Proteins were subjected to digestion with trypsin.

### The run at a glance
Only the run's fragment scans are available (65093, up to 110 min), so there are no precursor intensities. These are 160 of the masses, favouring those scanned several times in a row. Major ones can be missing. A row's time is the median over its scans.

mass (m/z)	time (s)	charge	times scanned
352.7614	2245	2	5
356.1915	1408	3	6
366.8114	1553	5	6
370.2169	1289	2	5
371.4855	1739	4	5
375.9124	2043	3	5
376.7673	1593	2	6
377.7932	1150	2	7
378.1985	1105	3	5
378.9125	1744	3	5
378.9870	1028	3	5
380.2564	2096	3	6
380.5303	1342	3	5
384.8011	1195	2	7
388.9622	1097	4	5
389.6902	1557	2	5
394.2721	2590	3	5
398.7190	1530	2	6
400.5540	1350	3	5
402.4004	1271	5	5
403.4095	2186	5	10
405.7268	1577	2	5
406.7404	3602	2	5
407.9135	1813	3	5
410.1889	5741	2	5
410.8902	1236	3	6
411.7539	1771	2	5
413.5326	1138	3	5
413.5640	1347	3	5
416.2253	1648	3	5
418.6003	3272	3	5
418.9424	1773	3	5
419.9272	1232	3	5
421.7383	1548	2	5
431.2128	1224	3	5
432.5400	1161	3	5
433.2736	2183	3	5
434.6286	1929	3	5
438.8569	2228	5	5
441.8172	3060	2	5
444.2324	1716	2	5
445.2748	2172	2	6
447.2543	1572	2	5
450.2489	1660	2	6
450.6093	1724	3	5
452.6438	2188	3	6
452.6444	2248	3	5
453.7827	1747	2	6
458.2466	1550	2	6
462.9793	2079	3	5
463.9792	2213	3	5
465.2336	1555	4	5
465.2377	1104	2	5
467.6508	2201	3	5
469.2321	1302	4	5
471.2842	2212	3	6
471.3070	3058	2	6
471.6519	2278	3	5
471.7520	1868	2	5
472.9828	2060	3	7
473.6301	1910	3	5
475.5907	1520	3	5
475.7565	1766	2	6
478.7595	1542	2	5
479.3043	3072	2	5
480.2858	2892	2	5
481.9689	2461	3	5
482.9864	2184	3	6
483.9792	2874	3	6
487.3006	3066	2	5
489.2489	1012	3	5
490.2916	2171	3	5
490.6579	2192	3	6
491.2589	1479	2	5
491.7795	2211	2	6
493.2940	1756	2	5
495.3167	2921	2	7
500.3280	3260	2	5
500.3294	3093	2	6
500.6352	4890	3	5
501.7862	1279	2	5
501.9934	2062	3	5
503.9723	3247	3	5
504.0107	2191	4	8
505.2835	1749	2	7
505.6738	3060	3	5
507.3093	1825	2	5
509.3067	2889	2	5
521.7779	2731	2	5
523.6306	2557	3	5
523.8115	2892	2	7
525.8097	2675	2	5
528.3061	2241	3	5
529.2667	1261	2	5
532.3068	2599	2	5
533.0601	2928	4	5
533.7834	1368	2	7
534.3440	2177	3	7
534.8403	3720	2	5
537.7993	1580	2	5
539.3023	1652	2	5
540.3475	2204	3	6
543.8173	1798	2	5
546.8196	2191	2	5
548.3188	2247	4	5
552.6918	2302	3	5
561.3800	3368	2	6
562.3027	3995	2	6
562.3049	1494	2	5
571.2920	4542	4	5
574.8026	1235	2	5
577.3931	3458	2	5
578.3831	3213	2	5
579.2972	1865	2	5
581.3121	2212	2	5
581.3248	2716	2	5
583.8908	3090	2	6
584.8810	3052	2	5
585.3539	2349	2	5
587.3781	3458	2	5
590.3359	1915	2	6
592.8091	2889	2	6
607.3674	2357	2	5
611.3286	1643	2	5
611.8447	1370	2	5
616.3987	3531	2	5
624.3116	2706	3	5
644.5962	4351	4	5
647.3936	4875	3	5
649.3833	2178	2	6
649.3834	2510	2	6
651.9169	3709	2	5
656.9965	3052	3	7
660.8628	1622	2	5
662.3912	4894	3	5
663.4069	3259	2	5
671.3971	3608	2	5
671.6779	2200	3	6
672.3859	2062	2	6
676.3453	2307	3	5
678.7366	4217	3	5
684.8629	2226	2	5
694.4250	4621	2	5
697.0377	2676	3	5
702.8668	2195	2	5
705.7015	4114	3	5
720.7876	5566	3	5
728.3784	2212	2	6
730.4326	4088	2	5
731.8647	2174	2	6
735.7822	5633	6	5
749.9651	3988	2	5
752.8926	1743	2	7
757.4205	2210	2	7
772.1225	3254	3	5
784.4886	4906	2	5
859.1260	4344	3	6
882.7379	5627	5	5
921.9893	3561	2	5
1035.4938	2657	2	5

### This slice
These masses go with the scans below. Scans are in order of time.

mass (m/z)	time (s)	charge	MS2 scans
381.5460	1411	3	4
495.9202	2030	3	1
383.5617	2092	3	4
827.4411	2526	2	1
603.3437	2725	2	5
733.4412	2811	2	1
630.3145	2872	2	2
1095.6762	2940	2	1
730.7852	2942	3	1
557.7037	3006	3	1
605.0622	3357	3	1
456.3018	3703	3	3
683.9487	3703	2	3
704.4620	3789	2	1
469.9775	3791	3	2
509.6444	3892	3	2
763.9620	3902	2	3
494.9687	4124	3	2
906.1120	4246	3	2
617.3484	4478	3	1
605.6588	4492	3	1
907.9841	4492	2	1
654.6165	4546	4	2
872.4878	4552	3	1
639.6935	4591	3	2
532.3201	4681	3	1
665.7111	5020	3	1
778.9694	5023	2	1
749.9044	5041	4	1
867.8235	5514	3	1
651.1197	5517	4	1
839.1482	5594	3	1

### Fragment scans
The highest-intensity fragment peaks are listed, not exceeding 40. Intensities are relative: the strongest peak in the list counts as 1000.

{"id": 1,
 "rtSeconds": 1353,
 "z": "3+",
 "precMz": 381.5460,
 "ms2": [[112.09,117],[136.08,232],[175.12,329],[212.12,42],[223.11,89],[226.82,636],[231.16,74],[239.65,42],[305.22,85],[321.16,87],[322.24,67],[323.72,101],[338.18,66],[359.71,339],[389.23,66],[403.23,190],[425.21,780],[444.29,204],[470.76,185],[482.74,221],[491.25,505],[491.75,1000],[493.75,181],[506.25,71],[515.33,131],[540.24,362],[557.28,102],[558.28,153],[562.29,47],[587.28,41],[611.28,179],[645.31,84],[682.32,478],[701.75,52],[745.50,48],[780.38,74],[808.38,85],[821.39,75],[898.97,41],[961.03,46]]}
Assigned peaks: y1 = 175.12 | y2 = 338.18 | y3 = 425.21 | y4 = 540.24 | y5 = 611.28 | y6 = 682.32 | b1++ = 231.16 | b4++ = 359.71 | b5++ = 403.23 | y2-NH3 = 321.16 | b2-NH3 = 515.33 | R-NH3 immonium = 112.09 | Y immonium = 136.08 | whole tag = 305.22
Top candidate: [+304.2071]-RAADSYR 99%

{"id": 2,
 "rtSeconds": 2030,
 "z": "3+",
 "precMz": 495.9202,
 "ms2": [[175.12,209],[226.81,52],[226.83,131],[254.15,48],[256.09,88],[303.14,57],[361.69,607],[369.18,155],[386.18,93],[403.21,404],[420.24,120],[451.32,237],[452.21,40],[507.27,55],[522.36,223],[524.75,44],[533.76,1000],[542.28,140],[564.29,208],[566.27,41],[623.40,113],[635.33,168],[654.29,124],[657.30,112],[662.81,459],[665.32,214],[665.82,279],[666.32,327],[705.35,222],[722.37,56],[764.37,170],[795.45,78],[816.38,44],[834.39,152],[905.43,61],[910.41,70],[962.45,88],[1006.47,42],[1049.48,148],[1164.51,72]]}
Assigned peaks: y1 = 175.12 | y3 = 403.21 | y5 = 722.37 | y5++ = 361.69 | y9++ = 533.76 | b1 = 420.24 | b2 = 507.27 | b3 = 564.29 | b4 = 635.33 | b5 = 764.37 | y3-NH3 = 386.18 | y5-NH3 = 705.35 | y6-NH3 = 834.39 | y7-NH3 = 905.43 | y8-NH3 = 962.45 | y9-NH3 = 1049.48 | y9-H2O++ = 524.75
Top candidate: [+304.2071]-DSGAEYRPMR 99%

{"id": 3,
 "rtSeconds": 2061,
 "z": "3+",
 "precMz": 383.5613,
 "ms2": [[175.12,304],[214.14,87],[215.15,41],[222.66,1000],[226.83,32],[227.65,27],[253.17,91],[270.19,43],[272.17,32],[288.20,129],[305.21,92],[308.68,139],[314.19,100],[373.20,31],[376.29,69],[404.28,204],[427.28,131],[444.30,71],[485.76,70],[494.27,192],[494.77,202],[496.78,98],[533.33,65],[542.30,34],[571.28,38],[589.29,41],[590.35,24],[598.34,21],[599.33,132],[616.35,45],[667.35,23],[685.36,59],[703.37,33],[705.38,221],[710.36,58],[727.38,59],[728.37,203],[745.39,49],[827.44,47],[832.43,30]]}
Assigned peaks: y1 = 175.12 | y3 = 444.30 | y3++ = 222.66 | y5 = 616.35 | y5++ = 308.68 | y6 = 745.39 | y6++ = 373.20 | b1 = 404.28 | b2 = 533.33 | b3 = 590.35 | b4 = 705.38 | y2-NH3 = 314.19 | y3-NH3 = 427.28 | y3-NH3++ = 214.14 | y4-NH3 = 542.30 | y5-H2O = 598.34 | y5-NH3 = 599.33 | y6-H2O = 727.38 | y6-NH3 = 728.37 | a1 = 376.29 | int. LR = 270.19 | whole tag = 305.21
Top candidate: [+304.2071]-VEGDLRR 99%

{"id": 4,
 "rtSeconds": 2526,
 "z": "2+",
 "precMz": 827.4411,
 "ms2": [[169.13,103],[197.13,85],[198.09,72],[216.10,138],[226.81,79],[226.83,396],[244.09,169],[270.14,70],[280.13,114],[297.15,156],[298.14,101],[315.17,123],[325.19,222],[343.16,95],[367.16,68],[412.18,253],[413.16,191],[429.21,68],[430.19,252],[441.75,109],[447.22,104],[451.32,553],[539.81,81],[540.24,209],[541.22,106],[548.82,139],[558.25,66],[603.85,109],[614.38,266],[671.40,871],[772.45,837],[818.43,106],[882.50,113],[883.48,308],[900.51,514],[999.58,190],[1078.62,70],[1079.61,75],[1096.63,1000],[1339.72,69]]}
Assigned peaks: y1 = 451.32 | y2 = 614.38 | y3 = 671.40 | y4 = 772.45 | y5 = 900.51 | y6 = 999.58 | y7 = 1096.63 | y7++ = 548.82 | y9 = 1339.72 | b2 = 216.10 | b3 = 315.17 | b4 = 430.19 | b5 = 558.25 | y5-H2O = 882.50 | y5-NH3 = 883.48 | y7-H2O = 1078.62 | y7-NH3 = 1079.61 | y7-H2O++ = 539.81 | y8-H2O++ = 603.85 | b2-H2O = 198.09 | b3-H2O = 297.15 | b3-NH3 = 298.14 | b4-H2O = 412.18 | b4-NH3 = 413.16 | b5-H2O = 540.24 | b5-NH3 = 541.22 | precursor-H2O++ = 818.43 | int. PV-CO = 169.13 | int. PV = 197.13 | int. DQ = 244.09 | int. QPV = 325.19 | int. VDQ = 343.16
Top candidate: QSVDQPVQTGYK[+304.2071] 99%

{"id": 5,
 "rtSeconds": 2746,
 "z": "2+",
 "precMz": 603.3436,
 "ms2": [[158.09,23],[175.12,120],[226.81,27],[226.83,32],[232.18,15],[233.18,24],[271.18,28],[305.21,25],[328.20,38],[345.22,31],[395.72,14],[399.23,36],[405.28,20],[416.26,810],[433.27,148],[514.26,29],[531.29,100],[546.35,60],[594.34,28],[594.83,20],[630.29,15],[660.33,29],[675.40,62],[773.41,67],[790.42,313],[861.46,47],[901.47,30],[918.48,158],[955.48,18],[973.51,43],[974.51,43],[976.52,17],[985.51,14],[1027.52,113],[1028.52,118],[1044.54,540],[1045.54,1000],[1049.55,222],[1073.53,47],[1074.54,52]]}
Assigned peaks: y1 = 175.12 | y3 = 345.22 | y4 = 416.26 | y5 = 531.29 | y6 = 660.33 | y7 = 773.41 | b1 = 433.27 | b2 = 546.35 | b3 = 675.40 | b4 = 790.42 | b5 = 861.46 | b6 = 918.48 | y1-NH3 = 158.09 | y2-NH3 = 271.18 | y3-NH3 = 328.20 | y4-NH3 = 399.23 | y5-NH3 = 514.26 | a1 = 405.28 | precursor-H2O++ = 594.34 | precursor-NH3++ = 594.83 | whole tag = 305.21
Top candidate: [+304.2071]-QIEDAGLR 99%

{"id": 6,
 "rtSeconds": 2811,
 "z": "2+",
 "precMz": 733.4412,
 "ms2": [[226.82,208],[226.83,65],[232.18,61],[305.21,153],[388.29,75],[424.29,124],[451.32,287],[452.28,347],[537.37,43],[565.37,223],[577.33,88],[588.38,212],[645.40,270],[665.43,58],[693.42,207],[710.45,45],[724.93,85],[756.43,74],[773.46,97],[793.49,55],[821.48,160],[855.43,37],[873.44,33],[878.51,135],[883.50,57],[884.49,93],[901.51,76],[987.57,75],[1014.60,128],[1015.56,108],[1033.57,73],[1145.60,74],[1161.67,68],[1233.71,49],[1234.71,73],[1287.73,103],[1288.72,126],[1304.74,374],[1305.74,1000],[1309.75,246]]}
Assigned peaks: y1 = 451.32 | y2 = 588.38 | y3 = 645.40 | y4 = 773.46 | y5 = 901.51 | y6 = 1014.60 | b1 = 452.28 | b2 = 565.37 | b3 = 693.42 | b4 = 821.48 | b5 = 878.51 | b6 = 1015.56 | y4-NH3 = 756.43 | y5-NH3 = 884.49 | a1 = 424.29 | a2 = 537.37 | a3 = 665.43 | a4 = 793.49 | a6 = 987.57 | precursor-NH3++ = 724.93 | whole tag = 305.21
Top candidate: [+304.2071]-FIQQGHK[+304.2071] 99%

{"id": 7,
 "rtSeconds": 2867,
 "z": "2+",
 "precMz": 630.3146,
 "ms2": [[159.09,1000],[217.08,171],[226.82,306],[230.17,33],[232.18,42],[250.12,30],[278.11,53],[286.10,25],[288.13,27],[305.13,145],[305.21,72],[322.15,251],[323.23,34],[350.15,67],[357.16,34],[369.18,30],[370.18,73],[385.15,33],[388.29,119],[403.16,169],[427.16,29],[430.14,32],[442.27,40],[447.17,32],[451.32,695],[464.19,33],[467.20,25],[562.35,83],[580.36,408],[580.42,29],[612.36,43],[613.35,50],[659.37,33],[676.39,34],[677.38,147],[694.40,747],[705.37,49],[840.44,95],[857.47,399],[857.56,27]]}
Assigned peaks: y1 = 451.32 | y2 = 580.36 | y3 = 694.40 | y4 = 857.47 | b2 = 217.08 | b3 = 403.16 | y2-H2O = 562.35 | y3-H2O = 676.39 | y3-NH3 = 677.38 | y4-NH3 = 840.44 | b3-H2O = 385.15 | int. YN = 278.11 | int. WY-CO = 322.15 | int. WY = 350.15 | int. WYN = 464.19 | W immonium = 159.09 | whole tag = 305.21
Top candidate: SEWYNEK[+304.2071] 98%

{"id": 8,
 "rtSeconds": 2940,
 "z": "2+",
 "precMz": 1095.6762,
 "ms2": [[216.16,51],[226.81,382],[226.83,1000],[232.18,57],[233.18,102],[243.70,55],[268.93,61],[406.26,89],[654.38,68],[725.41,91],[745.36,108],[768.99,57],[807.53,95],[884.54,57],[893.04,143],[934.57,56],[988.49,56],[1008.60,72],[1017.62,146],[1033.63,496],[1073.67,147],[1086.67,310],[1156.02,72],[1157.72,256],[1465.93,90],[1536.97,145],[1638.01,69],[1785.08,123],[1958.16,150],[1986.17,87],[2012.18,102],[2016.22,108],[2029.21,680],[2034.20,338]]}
Assigned peaks: y4 = 807.53 | y6 = 1033.63 | y7 = 1465.93 | y8 = 1536.97 | y8++ = 768.99 | y9 = 1638.01 | y10 = 1785.08 | y10++ = 893.04 | b1 = 406.26 | b3 = 654.38 | b4 = 725.41 | b5 = 1157.72 | b10 = 2016.22 | b10++ = 1008.60 | y10-NH3++ = 884.54 | precursor-H2O++ = 1086.67
Top candidate: [+304.2071]-TFTAK[+304.2071]PETVK[+304.2071]R 99%

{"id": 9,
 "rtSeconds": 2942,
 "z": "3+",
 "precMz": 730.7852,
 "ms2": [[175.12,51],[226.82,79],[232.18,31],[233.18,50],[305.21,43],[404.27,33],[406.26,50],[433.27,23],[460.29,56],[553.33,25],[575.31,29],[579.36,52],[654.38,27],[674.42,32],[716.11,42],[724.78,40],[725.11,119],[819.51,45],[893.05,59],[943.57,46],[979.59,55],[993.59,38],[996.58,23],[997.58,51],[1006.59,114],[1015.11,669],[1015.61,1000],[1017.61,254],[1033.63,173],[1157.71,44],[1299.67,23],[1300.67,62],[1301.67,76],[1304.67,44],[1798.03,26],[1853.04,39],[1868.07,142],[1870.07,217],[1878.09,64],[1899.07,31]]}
Same neutral mass as scan 8, at another charge and at about the same time. Recurring here: that scan's b1, b3, b5, y6 and y10++.
Assigned peaks: y1 = 175.12 | y4++ = 404.27 | y6 = 1033.63 | y9++ = 819.51 | y10++ = 893.05 | b1 = 406.26 | b2 = 553.33 | b3 = 654.38 | b5 = 1157.71 | b5++ = 579.36 | precursor-H2O+++ = 724.78 | precursor-NH3+++ = 725.11 | whole tag = 305.21
Top candidate: [+304.2071]-TFTAK[+304.2071]PETVK[+304.2071]R 99%

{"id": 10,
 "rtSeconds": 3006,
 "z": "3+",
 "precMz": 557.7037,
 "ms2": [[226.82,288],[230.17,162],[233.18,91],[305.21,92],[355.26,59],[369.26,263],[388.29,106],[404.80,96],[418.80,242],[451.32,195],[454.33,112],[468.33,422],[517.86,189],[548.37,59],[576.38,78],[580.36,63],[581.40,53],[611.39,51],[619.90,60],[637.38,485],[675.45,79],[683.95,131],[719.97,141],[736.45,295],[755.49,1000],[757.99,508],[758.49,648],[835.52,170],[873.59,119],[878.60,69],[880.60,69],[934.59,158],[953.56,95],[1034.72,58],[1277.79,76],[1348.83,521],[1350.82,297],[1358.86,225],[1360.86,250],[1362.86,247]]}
Assigned peaks: y1 = 451.32 | y2 = 580.36 | y3 = 637.38 | y4 = 736.45 | y5 = 835.52 | y6 = 934.59 | b1++ = 369.26 | b2++ = 418.80 | b3++ = 468.33 | b4 = 1034.72 | b4++ = 517.86 | whole tag = 305.21
Top candidate: [+304.2071]-K[+304.2071]VVVGEK[+304.2071] 95%

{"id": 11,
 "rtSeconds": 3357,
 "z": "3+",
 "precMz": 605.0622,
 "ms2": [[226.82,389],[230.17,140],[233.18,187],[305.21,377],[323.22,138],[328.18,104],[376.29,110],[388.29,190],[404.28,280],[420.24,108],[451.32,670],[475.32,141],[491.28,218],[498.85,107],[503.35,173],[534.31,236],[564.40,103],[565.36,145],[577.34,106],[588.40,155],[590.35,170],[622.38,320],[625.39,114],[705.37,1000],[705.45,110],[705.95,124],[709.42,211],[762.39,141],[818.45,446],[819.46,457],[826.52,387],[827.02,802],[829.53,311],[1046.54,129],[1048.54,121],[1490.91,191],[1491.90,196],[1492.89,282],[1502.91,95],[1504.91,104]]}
Assigned peaks: y1 = 451.32 | y2 = 564.40 | y3++ = 498.85 | y7++ = 705.45 | b1 = 404.28 | b2 = 503.35 | b6++ = 625.39 | a1 = 376.29 | whole tag = 305.21 | y7++ isotope = 705.95
Top candidate: [+304.2071]-VVQADK[+304.2071]LK[+304.2071] 80%; alternatively something unlisted 20%

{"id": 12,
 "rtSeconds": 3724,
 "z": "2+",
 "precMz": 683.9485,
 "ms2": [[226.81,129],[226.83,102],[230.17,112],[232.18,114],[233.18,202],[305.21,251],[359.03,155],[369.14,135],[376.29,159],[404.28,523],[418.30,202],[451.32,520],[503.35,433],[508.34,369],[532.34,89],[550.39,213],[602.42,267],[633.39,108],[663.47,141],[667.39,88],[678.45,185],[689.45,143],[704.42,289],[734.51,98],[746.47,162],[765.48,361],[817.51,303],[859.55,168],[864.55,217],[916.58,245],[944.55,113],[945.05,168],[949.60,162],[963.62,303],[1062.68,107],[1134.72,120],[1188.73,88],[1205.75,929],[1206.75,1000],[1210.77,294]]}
Assigned peaks: y1 = 451.32 | y2 = 508.34 | y4 = 678.45 | y5 = 765.48 | y6 = 864.55 | y7 = 963.62 | b1 = 404.28 | b2 = 503.35 | b3 = 602.42 | b4 = 689.45 | b5 = 746.47 | b6 = 859.55 | b7 = 916.58 | a1 = 376.29 | whole tag = 305.21
Top candidate: [+304.2071]-VVVSGIGK[+304.2071] 99%
Likely interfering peptide: [+304.2071]-INTAIVK[+304.2071] [z=2] - b2 = 532.34 | y2 = 550.39 | b3 = 633.39 | y3 = 663.47 | b4 = 704.42 | y4 = 734.51 | b5 = 817.51 | y6 = 949.60

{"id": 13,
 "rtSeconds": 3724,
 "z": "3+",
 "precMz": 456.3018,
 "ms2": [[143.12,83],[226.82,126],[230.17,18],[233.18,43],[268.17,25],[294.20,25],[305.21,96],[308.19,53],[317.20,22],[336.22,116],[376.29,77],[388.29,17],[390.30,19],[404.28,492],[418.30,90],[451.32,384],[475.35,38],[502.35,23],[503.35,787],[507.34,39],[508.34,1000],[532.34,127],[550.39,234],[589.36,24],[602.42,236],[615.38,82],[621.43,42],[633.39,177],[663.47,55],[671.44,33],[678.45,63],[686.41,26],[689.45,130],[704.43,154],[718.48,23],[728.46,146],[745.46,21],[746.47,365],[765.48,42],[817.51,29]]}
The same neutral mass as scan 12, in a different charge state and at about the same time. Recurring here: that scan's b2, b3, b4, b5, y1, y2, y4 and y5.
Assigned peaks: y1 = 451.32 | y2 = 508.34 | y3 = 621.43 | y4 = 678.45 | y5 = 765.48 | b1 = 404.28 | b2 = 503.35 | b3 = 602.42 | b4 = 689.45 | b5 = 746.47 | b4-H2O = 671.44 | b5-H2O = 728.46 | a1 = 376.29 | a2 = 475.35 | a5 = 718.48 | whole tag = 305.21
Top candidate: [+304.2071]-VVVSGIGK[+304.2071] 99%
Likely interfering peptide: [+304.2071]-INTAIVK[+304.2071] [z=3] - b2 = 532.34 | y2 = 550.39 | b3 = 633.39 | y3 = 663.47 | b4 = 704.43 | b5 = 817.51

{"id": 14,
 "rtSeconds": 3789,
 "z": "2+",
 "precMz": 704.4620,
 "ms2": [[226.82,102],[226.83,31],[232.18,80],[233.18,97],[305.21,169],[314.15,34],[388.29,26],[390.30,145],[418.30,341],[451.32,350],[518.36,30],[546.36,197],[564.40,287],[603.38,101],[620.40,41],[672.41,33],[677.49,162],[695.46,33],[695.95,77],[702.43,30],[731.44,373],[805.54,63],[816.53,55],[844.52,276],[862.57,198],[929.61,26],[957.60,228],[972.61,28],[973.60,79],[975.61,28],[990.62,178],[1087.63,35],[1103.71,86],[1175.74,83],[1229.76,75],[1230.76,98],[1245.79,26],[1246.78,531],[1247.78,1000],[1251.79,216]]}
Assigned peaks: y1 = 451.32 | y2 = 564.40 | y3 = 677.49 | y4 = 805.54 | y5 = 862.57 | y6 = 990.62 | b1 = 418.30 | b2 = 546.36 | b3 = 603.38 | b4 = 731.44 | b5 = 844.52 | b6 = 957.60 | y6-NH3 = 973.60 | a1 = 390.30 | a2 = 518.36 | a5 = 816.53 | a6 = 929.61 | precursor-H2O++ = 695.46 | precursor-NH3++ = 695.95 | int. QGQ = 314.15 | whole tag = 305.21
Top candidate: [+304.2071]-LQGQILK[+304.2071] 99%

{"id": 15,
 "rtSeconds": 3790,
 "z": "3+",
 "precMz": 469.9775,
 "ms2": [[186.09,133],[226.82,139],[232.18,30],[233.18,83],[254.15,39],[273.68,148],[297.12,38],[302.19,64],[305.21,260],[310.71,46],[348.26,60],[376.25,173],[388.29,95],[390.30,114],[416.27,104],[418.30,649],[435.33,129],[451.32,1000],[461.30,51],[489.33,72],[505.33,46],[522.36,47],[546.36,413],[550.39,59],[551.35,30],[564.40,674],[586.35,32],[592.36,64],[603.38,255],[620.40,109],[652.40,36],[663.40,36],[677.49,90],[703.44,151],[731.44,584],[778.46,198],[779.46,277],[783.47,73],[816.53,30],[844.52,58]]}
Same neutral mass as scan 14, at another charge and at about the same time. Shared peaks include that scan's b1, b2, b3, b4, b5, y1, y2 and y3.
Assigned peaks: y1 = 451.32 | y2 = 564.40 | y3 = 677.49 | b1 = 418.30 | b2 = 546.36 | b3 = 603.38 | b4 = 731.44 | b5 = 844.52 | b3-NH3 = 586.35 | a1 = 390.30 | a4 = 703.44 | a5 = 816.53 | int. QG = 186.09 | whole tag = 305.21
Top candidate: [+304.2071]-LQGQILK[+304.2071] 99%

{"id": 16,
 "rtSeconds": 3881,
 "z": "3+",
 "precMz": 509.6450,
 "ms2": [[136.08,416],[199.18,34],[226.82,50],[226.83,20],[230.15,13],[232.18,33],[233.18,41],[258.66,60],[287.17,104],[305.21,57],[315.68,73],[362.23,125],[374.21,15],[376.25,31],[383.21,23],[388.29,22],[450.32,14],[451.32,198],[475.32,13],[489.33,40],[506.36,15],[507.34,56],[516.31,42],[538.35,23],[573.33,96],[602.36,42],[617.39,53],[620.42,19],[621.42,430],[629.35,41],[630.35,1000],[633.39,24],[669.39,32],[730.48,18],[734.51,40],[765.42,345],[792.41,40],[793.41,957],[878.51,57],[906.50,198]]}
Assigned peaks: y1 = 451.32 | y3 = 621.42 | y4 = 734.51 | b1 = 362.23 | b3 = 516.31 | b4 = 573.33 | b5 = 630.35 | b6 = 793.41 | b7 = 906.50 | a5 = 602.36 | a6 = 765.42 | a7 = 878.51 | Y immonium = 136.08 | whole tag = 305.21
Top candidate: [+304.2071]-GPGGGYLLGK[+304.2071] 99%

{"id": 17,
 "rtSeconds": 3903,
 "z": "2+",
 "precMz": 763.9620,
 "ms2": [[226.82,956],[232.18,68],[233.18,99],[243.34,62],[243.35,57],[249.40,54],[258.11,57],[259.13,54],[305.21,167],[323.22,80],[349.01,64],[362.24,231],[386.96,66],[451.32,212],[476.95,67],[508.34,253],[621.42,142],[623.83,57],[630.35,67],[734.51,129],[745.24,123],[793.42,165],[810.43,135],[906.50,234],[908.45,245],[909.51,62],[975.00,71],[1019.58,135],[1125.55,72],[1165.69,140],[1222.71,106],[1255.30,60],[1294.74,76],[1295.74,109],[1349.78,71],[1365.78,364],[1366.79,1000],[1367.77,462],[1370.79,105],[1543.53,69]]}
The same neutral mass as scan 16, in a different charge state and at about the same time. The peaks in common include scan 16's b1, b5, b6, b7, y1, y3 and y4.
Assigned peaks: y1 = 451.32 | y2 = 508.34 | y3 = 621.42 | y4 = 734.51 | y9 = 1165.69 | b1 = 362.24 | b5 = 630.35 | b6 = 793.42 | b7 = 906.50 | b8 = 1019.58 | whole tag = 305.21
Top candidate: [+304.2071]-GPGGGYLLGK[+304.2071] 99%

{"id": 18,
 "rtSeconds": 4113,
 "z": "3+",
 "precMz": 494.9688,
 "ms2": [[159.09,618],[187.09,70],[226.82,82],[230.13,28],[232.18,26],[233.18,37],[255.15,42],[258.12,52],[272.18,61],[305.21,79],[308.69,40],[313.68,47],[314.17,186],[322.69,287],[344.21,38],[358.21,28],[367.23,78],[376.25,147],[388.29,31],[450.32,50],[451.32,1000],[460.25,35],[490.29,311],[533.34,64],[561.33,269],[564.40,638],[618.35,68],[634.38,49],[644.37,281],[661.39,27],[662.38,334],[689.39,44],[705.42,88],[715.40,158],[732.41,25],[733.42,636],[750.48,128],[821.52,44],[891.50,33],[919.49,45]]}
Assigned peaks: y1 = 451.32 | y2 = 564.40 | y3 = 750.48 | y4 = 821.52 | b1 = 376.25 | b2 = 490.29 | b3 = 561.33 | b4 = 662.38 | b5 = 733.42 | b6 = 919.49 | y3-NH3++ = 367.23 | b4-H2O = 644.37 | b5-H2O = 715.40 | a3 = 533.34 | a4 = 634.38 | a5 = 705.42 | a6 = 891.50 | int. AW-CO = 230.13 | int. AW = 258.12 | W immonium = 159.09 | whole tag = 305.21
Top candidate: [+304.2071]-ANATAWLK[+304.2071] 99%

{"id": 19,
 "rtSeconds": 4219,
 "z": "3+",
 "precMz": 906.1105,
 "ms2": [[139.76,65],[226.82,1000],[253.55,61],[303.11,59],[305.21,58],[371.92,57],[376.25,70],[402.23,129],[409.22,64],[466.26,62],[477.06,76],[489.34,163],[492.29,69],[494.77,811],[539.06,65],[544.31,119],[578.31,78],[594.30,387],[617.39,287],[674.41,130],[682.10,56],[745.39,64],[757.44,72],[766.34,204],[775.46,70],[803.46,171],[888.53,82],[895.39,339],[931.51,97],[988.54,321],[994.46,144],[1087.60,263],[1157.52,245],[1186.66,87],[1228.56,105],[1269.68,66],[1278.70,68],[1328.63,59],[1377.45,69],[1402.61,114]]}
Assigned peaks: no assignments
Top candidate: no reliable match

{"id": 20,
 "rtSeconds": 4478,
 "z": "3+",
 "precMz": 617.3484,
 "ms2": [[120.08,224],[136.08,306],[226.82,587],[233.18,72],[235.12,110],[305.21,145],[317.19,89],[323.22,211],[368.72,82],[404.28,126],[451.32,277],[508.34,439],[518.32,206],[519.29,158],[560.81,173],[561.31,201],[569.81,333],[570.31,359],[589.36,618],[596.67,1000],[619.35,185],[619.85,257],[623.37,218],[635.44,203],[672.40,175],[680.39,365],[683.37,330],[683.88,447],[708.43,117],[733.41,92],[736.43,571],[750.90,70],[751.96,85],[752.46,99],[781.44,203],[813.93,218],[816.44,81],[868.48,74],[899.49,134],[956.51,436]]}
Assigned peaks: y1 = 451.32 | y2 = 508.34 | y3 = 623.37 | y4 = 680.39 | y5 = 781.44 | b1 = 404.28 | b2 = 518.32 | b3 = 589.36 | b4 = 736.43 | b5 = 899.49 | b6 = 956.51 | a4 = 708.43 | F immonium = 120.08 | Y immonium = 136.08 | whole tag = 305.21
Top candidate: [+304.2071]-VNAFYGLTGDGK[+304.2071] 50%; alternatively [+304.2071]-VNAFYGITGDGK[+304.2071] 50%
These differ only by I and L, which have the same mass.

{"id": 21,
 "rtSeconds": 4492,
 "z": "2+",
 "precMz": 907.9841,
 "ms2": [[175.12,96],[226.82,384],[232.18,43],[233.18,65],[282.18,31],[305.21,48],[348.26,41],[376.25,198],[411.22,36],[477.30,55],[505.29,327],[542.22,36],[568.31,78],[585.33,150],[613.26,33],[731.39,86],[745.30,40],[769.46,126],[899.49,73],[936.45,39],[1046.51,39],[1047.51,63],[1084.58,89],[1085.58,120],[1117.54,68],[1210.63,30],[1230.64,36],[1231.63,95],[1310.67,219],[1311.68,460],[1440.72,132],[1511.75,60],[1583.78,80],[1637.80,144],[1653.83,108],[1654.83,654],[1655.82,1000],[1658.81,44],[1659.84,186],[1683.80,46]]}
Assigned peaks: y1 = 175.12 | y5 = 585.33 | y7 = 769.46 | y9 = 1084.58 | y11 = 1310.67 | b1 = 376.25 | b2 = 505.29 | b4 = 731.39 | b6 = 1046.51 | b7 = 1117.54 | b8 = 1230.64 | y5-NH3 = 568.31 | a1 = 348.26 | a2 = 477.30 | int. ALP = 282.18 | int. EALP = 411.22 | int. Q[+0.9840]PEW = 542.22 | int. PEWEA = 613.26 | whole tag = 305.21 | y9 isotope = 1085.58
Top candidate: [+304.2071]-AQ[+0.9840]PEWEALPAIER 99%

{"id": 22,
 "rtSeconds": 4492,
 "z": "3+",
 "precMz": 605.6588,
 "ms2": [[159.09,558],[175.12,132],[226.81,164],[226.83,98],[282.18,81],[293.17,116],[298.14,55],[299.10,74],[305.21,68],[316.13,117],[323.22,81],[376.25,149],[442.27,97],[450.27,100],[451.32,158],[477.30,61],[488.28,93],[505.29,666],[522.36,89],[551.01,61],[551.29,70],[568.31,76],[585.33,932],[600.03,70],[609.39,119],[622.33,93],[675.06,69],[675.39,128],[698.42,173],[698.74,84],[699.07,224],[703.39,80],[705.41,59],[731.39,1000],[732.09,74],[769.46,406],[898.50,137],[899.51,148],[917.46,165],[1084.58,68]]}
Same neutral mass as scan 21, at another charge and at about the same time. The peaks in common include scan 21's b1, b2, b4, y1, y5, y7 and y9.
Assigned peaks: y1 = 175.12 | y4 = 488.28 | y5 = 585.33 | y5++ = 293.17 | y6 = 698.42 | y7 = 769.46 | y8 = 898.50 | y9 = 1084.58 | b1 = 376.25 | b2 = 505.29 | b4 = 731.39 | b5 = 917.46 | y5-NH3 = 568.31 | a2 = 477.30 | a4 = 703.39 | int. ALP = 282.18 | int. EW = 316.13 | W immonium = 159.09 | whole tag = 305.21 | y8 isotope = 899.51
Top candidate: [+304.2071]-AQ[+0.9840]PEWEALPAIER 99%

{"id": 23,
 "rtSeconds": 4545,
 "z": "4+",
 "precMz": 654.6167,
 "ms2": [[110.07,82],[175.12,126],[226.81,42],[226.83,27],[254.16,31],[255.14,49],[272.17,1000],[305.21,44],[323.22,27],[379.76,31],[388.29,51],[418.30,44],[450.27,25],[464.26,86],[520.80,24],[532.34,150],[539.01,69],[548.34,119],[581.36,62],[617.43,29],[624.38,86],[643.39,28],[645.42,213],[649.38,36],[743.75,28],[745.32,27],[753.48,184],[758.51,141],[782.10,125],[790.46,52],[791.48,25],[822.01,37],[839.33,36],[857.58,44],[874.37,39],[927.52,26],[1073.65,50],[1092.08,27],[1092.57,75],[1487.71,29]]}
Assigned peaks: y1 = 175.12 | y2 = 272.17 | y6 = 745.32 | y7 = 874.37 | b1 = 418.30 | b2 = 532.34 | b3 = 645.42 | b4 = 758.51 | b7 = 1073.65 | b8++ = 753.48 | b9++ = 822.01 | b9+++ = 548.34 | b10+++ = 581.36 | b11+++ = 624.38 | b12+++ = 643.39 | b14+++ = 743.75 | b15+++ = 782.10 | y2-H2O = 254.16 | y2-NH3 = 255.14 | a3 = 617.43 | int. TDK[+304.2071] = 649.38 | H immonium = 110.07 | whole tag = 305.21
Top candidate: [+304.2071]-LNLLVTDK[+304.2071]HVEGWDDPR 99%

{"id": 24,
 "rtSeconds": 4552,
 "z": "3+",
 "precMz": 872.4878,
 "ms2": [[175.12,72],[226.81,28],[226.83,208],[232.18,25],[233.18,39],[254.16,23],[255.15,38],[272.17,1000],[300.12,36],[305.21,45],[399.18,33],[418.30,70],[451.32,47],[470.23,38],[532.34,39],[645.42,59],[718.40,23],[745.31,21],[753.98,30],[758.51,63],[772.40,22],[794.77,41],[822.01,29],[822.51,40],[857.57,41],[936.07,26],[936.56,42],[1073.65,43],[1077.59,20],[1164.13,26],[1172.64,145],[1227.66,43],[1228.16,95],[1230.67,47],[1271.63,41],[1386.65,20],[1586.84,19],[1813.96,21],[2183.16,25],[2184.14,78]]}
Same neutral mass as scan 23, in a different charge state and at about the same time. The peaks in common include scan 23's b2, b3, b4, b7, b9++, y1, y2 and y6.
Assigned peaks: y1 = 175.12 | y2 = 272.17 | y6 = 745.31 | b1 = 418.30 | b2 = 532.34 | b3 = 645.42 | b4 = 758.51 | b5 = 857.57 | b7 = 1073.65 | b9++ = 822.01 | b11++ = 936.07 | b15++ = 1172.64 | y2-H2O = 254.16 | y2-NH3 = 255.15 | b15-NH3++ = 1164.13 | whole tag = 305.21 | b9++ isotope = 822.51 | b11++ isotope = 936.56
Top candidate: [+304.2071]-LNLLVTDK[+304.2071]HVEGWDDPR 99%

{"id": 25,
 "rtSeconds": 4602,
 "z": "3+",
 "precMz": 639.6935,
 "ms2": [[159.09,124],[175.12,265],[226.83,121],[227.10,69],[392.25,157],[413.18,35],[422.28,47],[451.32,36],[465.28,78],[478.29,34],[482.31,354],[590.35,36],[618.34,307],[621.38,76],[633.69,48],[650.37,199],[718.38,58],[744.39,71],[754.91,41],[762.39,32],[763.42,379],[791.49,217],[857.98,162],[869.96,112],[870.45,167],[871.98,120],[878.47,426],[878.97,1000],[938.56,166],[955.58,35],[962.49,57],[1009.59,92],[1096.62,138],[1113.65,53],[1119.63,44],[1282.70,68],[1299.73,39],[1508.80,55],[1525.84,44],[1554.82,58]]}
Assigned peaks: y1 = 175.12 | y4 = 482.31 | y8 = 955.58 | y8++ = 478.29 | y10 = 1113.65 | y11 = 1299.73 | y11++ = 650.37 | y13++ = 763.42 | b1 = 392.25 | b3 = 618.34 | b6 = 962.49 | b10++ = 718.38 | b13++ = 871.98 | y4-NH3 = 465.28 | y5-NH3 = 621.38 | y7-NH3 = 791.49 | y8-NH3 = 938.56 | y9-NH3 = 1009.59 | y10-NH3 = 1096.62 | y11-NH3 = 1282.70 | y13-NH3 = 1508.80 | y13-NH3++ = 754.91 | a3 = 590.35 | precursor-H2O+++ = 633.69 | int. PE = 227.10 | int. PEW = 413.18 | W immonium = 159.09
Top candidate: [+304.2071]-SPEWSAFGIRPPLR 90%

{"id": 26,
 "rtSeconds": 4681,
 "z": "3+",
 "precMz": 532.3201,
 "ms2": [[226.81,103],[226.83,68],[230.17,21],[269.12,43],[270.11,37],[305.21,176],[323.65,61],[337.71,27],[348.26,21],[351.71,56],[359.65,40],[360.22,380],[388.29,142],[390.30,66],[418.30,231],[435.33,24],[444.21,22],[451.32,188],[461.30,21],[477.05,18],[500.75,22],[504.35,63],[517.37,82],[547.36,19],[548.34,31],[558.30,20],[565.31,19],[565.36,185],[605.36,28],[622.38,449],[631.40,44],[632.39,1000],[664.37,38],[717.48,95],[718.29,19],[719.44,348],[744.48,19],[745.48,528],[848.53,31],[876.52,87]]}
Assigned peaks: y1 = 451.32 | y2 = 565.36 | y3 = 622.38 | y4 = 719.44 | y4++ = 360.22 | b1 = 418.30 | b2 = 517.37 | b3 = 632.39 | b4 = 745.48 | b5 = 876.52 | y2-NH3 = 548.34 | y3-NH3 = 605.36 | y4-NH3++ = 351.71 | a1 = 390.30 | a4 = 717.48 | a5 = 848.53 | int. PGN = 269.12 | whole tag = 305.21
Top candidate: [+304.2071]-LVDLMPGNK[+304.2071] 99%

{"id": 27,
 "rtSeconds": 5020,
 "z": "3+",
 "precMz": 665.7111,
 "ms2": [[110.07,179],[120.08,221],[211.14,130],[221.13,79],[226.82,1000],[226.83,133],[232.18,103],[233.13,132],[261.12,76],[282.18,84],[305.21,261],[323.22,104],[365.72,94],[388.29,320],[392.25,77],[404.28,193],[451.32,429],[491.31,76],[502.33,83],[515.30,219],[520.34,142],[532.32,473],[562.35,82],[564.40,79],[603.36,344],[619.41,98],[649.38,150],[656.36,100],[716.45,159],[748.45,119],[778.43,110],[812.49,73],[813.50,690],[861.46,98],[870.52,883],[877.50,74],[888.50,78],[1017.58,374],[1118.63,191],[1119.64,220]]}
Assigned peaks: y4 = 532.32 | y5 = 603.36 | y6 = 716.45 | y7 = 813.50 | y8 = 870.52 | y9 = 1017.58 | y10 = 1118.63 | b3 = 619.41 | b4 = 748.45 | b5 = 877.50 | y4-NH3 = 515.30 | b4-H2O++ = 365.72 | int. PL = 211.14 | int. PLA = 282.18 | int. SK[+304.2071]-H2O = 502.33 | int. SK[+304.2071] = 520.34 | int. K[+304.2071]E = 562.35 | int. SK[+304.2071]E = 649.38 | int. SK[+304.2071]EE = 778.43 | F immonium = 120.08 | whole tag = 305.21 | y10 isotope = 1119.64
Top candidate: VSK[+304.2071]EETFGPLAPLFR 99%

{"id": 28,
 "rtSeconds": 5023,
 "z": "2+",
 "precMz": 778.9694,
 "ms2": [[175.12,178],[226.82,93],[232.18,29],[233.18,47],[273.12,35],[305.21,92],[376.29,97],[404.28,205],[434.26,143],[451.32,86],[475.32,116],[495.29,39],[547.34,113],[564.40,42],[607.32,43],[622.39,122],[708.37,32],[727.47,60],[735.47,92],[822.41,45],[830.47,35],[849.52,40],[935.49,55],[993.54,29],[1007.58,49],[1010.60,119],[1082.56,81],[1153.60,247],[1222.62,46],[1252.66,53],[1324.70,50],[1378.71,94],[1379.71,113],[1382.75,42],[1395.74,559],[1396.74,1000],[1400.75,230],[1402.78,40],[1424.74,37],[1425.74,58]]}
Assigned peaks: y1 = 451.32 | y2 = 564.40 | y3 = 727.47 | y5 = 1010.60 | b1 = 434.26 | b2 = 547.34 | b4 = 830.47 | b5 = 993.54 | whole tag = 305.21
Top candidate: [+304.2071]-ELPWYLK[+304.2071] 90%
Likely interfering peptide: [+304.2071]-VAFINTGFLDR [z=2] - y1 = 175.12 | b2 = 475.32 | y5 = 607.32 | b3 = 622.39 | y6 = 708.37 | b4 = 735.47 | y7 = 822.41 | y8 = 935.49 | b7 = 1007.58 | y9 = 1082.56 | y10 = 1153.60

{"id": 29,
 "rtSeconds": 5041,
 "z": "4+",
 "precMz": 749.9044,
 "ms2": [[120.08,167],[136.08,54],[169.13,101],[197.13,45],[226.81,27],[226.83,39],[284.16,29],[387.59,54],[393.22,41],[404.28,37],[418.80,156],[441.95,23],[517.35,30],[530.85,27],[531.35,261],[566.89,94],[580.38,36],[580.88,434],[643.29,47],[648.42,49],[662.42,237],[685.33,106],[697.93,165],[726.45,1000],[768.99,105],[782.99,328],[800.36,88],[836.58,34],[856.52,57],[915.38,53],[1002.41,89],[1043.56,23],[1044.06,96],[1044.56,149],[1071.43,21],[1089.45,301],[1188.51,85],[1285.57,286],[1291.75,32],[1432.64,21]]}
Assigned peaks: y3 = 393.22 | y5 = 685.33 | y6 = 800.36 | y7 = 915.38 | y8 = 1002.41 | y9 = 1089.45 | y10 = 1188.51 | y11 = 1285.57 | y11++ = 643.29 | y12 = 1432.64 | b1 = 404.28 | b2 = 836.58 | b2++ = 418.80 | b4++ = 531.35 | b5++ = 580.88 | b6++ = 662.42 | b7++ = 697.93 | b8++ = 726.45 | b9++ = 782.99 | b10++ = 856.52 | y9-H2O = 1071.43 | int. PV-CO = 169.13 | int. PV = 197.13 | int. PVS = 284.16 | F immonium = 120.08 | Y immonium = 136.08
Top candidate: [+304.2071]-VK[+304.2071]PQVYAGLFPVSSDDYEAFR 99%

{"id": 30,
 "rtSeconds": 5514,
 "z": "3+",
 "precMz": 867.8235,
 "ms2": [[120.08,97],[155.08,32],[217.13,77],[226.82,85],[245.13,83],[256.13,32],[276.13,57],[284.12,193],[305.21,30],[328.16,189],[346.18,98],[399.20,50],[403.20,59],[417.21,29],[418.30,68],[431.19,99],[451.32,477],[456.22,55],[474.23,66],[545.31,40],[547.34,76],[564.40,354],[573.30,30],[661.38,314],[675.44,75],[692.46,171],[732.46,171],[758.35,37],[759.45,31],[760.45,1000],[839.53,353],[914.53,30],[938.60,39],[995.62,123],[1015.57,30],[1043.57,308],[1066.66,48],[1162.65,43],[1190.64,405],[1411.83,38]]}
Assigned peaks: y1 = 451.32 | y2 = 564.40 | y3 = 692.46 | y4 = 839.53 | y5 = 938.60 | y6 = 995.62 | y7 = 1066.66 | y10 = 1411.83 | b1 = 418.30 | b2 = 547.34 | b3 = 661.38 | b4 = 760.45 | b6 = 914.53 | b7 = 1043.57 | b8 = 1190.64 | y3-NH3 = 675.44 | a4 = 732.46 | a7 = 1015.57 | a8 = 1162.65 | int. PG = 155.08 | int. FP-CO = 217.13 | int. FP = 245.13 | int. FQ = 276.13 | int. PGE = 284.12 | int. PFT-H2O = 328.16 | int. PFT = 346.18 | int. PFTA = 417.21 | int. PGEF = 431.19 | int. PFTAG = 474.23 | int. PFTAGV = 573.30 | F immonium = 120.08 | whole tag = 305.21
Top candidate: [+304.2071]-LENVPGEFPFTAGVFQLK[+304.2071] 99%

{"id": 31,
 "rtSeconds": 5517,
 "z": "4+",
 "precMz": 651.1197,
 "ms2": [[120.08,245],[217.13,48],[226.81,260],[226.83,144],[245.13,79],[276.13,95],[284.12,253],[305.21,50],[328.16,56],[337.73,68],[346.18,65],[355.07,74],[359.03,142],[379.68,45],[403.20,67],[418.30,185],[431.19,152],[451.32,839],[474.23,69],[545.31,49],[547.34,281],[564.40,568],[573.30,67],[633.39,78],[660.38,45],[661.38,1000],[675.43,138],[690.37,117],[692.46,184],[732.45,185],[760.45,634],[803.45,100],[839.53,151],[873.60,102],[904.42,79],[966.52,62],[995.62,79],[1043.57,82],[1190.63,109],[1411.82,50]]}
Same neutral mass as scan 30, in a different charge state and at about the same time. The peaks in common include that scan's b7, b8, y1, y2, y3, y4, y6 and y10.
Assigned peaks: y1 = 451.32 | y2 = 564.40 | y3 = 692.46 | y4 = 839.53 | y6 = 995.62 | y10 = 1411.82 | b1 = 418.30 | b2 = 547.34 | b3 = 661.38 | b4 = 760.45 | b7 = 1043.57 | b8 = 1190.63 | y3-NH3 = 675.43 | a3 = 633.39 | a4 = 732.45 | int. FP-CO = 217.13 | int. FP = 245.13 | int. FQ = 276.13 | int. PGE = 284.12 | int. PFT-H2O = 328.16 | int. PFT = 346.18 | int. PGEF = 431.19 | int. PFTAG = 474.23 | int. PFTAGV = 573.30 | F immonium = 120.08 | whole tag = 305.21
Top candidate: [+304.2071]-LENVPGEFPFTAGVFQLK[+304.2071] 99%

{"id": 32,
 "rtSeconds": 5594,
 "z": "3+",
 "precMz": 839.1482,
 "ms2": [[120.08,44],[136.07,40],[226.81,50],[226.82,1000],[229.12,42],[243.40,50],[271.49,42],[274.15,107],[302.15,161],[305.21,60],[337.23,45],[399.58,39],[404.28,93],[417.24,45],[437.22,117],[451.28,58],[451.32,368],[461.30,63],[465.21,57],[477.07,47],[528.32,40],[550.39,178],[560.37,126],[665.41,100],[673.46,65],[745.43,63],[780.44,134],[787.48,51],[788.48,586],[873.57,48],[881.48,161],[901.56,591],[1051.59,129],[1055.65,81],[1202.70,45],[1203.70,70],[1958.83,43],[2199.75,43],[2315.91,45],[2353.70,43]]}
Assigned peaks: y1 = 451.32 | y2 = 550.39 | y3 = 665.41 | y4 = 780.44 | y5 = 881.48 | y7 = 1051.59 | b1 = 404.28 | b2 = 461.30 | b3 = 560.37 | b4 = 673.46 | b5 = 788.48 | b6 = 901.56 | b8 = 1055.65 | b9 = 1202.70 | a6 = 873.57 | int. LD = 229.12 | int. PGF = 302.15 | int. PGFY = 465.21 | F immonium = 120.08 | Y immonium = 136.07 | whole tag = 305.21
Top candidate: [+304.2071]-VGVLDIPGFYVGLTDDVK[+304.2071] 99%

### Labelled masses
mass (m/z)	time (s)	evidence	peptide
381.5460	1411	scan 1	[+304.2071]-RAADSYR
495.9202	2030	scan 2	[+304.2071]-DSGAEYRPMR
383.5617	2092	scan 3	[+304.2071]-VEGDLRR
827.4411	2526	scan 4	QSVDQPVQTGYK[+304.2071]
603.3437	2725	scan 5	[+304.2071]-QIEDAGLR
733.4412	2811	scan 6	[+304.2071]-FIQQGHK[+304.2071]
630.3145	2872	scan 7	SEWYNEK[+304.2071]
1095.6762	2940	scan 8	[+304.2071]-TFTAK[+304.2071]PETVK[+304.2071]R
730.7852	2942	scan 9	[+304.2071]-TFTAK[+304.2071]PETVK[+304.2071]R
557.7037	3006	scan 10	[+304.2071]-K[+304.2071]VVVGEK[+304.2071]
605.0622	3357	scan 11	[+304.2071]-VVQADK[+304.2071]LK[+304.2071] (uncertain)
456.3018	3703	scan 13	[+304.2071]-VVVSGIGK[+304.2071]
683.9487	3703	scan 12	[+304.2071]-VVVSGIGK[+304.2071]
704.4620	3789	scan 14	[+304.2071]-LQGQILK[+304.2071]
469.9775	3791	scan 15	[+304.2071]-LQGQILK[+304.2071]
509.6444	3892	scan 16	[+304.2071]-GPGGGYLLGK[+304.2071]
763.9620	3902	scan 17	[+304.2071]-GPGGGYLLGK[+304.2071]
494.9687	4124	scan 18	[+304.2071]-ANATAWLK[+304.2071]
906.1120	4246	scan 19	unknown
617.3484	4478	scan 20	[+304.2071]-VNAFYGLTGDGK[+304.2071] (I or L uncertain)
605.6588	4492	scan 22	[+304.2071]-AQ[+0.9840]PEWEALPAIER
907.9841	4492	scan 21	[+304.2071]-AQ[+0.9840]PEWEALPAIER
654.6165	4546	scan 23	[+304.2071]-LNLLVTDK[+304.2071]HVEGWDDPR
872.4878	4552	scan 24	[+304.2071]-LNLLVTDK[+304.2071]HVEGWDDPR
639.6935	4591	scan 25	[+304.2071]-SPEWSAFGIRPPLR
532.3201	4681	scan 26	[+304.2071]-LVDLMPGNK[+304.2071]
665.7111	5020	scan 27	VSK[+304.2071]EETFGPLAPLFR
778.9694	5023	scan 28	[+304.2071]-ELPWYLK[+304.2071]
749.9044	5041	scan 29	[+304.2071]-VK[+304.2071]PQVYAGLFPVSSDDYEAFR
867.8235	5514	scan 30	[+304.2071]-LENVPGEFPFTAGVFQLK[+304.2071]
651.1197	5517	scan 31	[+304.2071]-LENVPGEFPFTAGVFQLK[+304.2071]
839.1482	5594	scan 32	[+304.2071]-VGVLDIPGFYVGLTDDVK[+304.2071]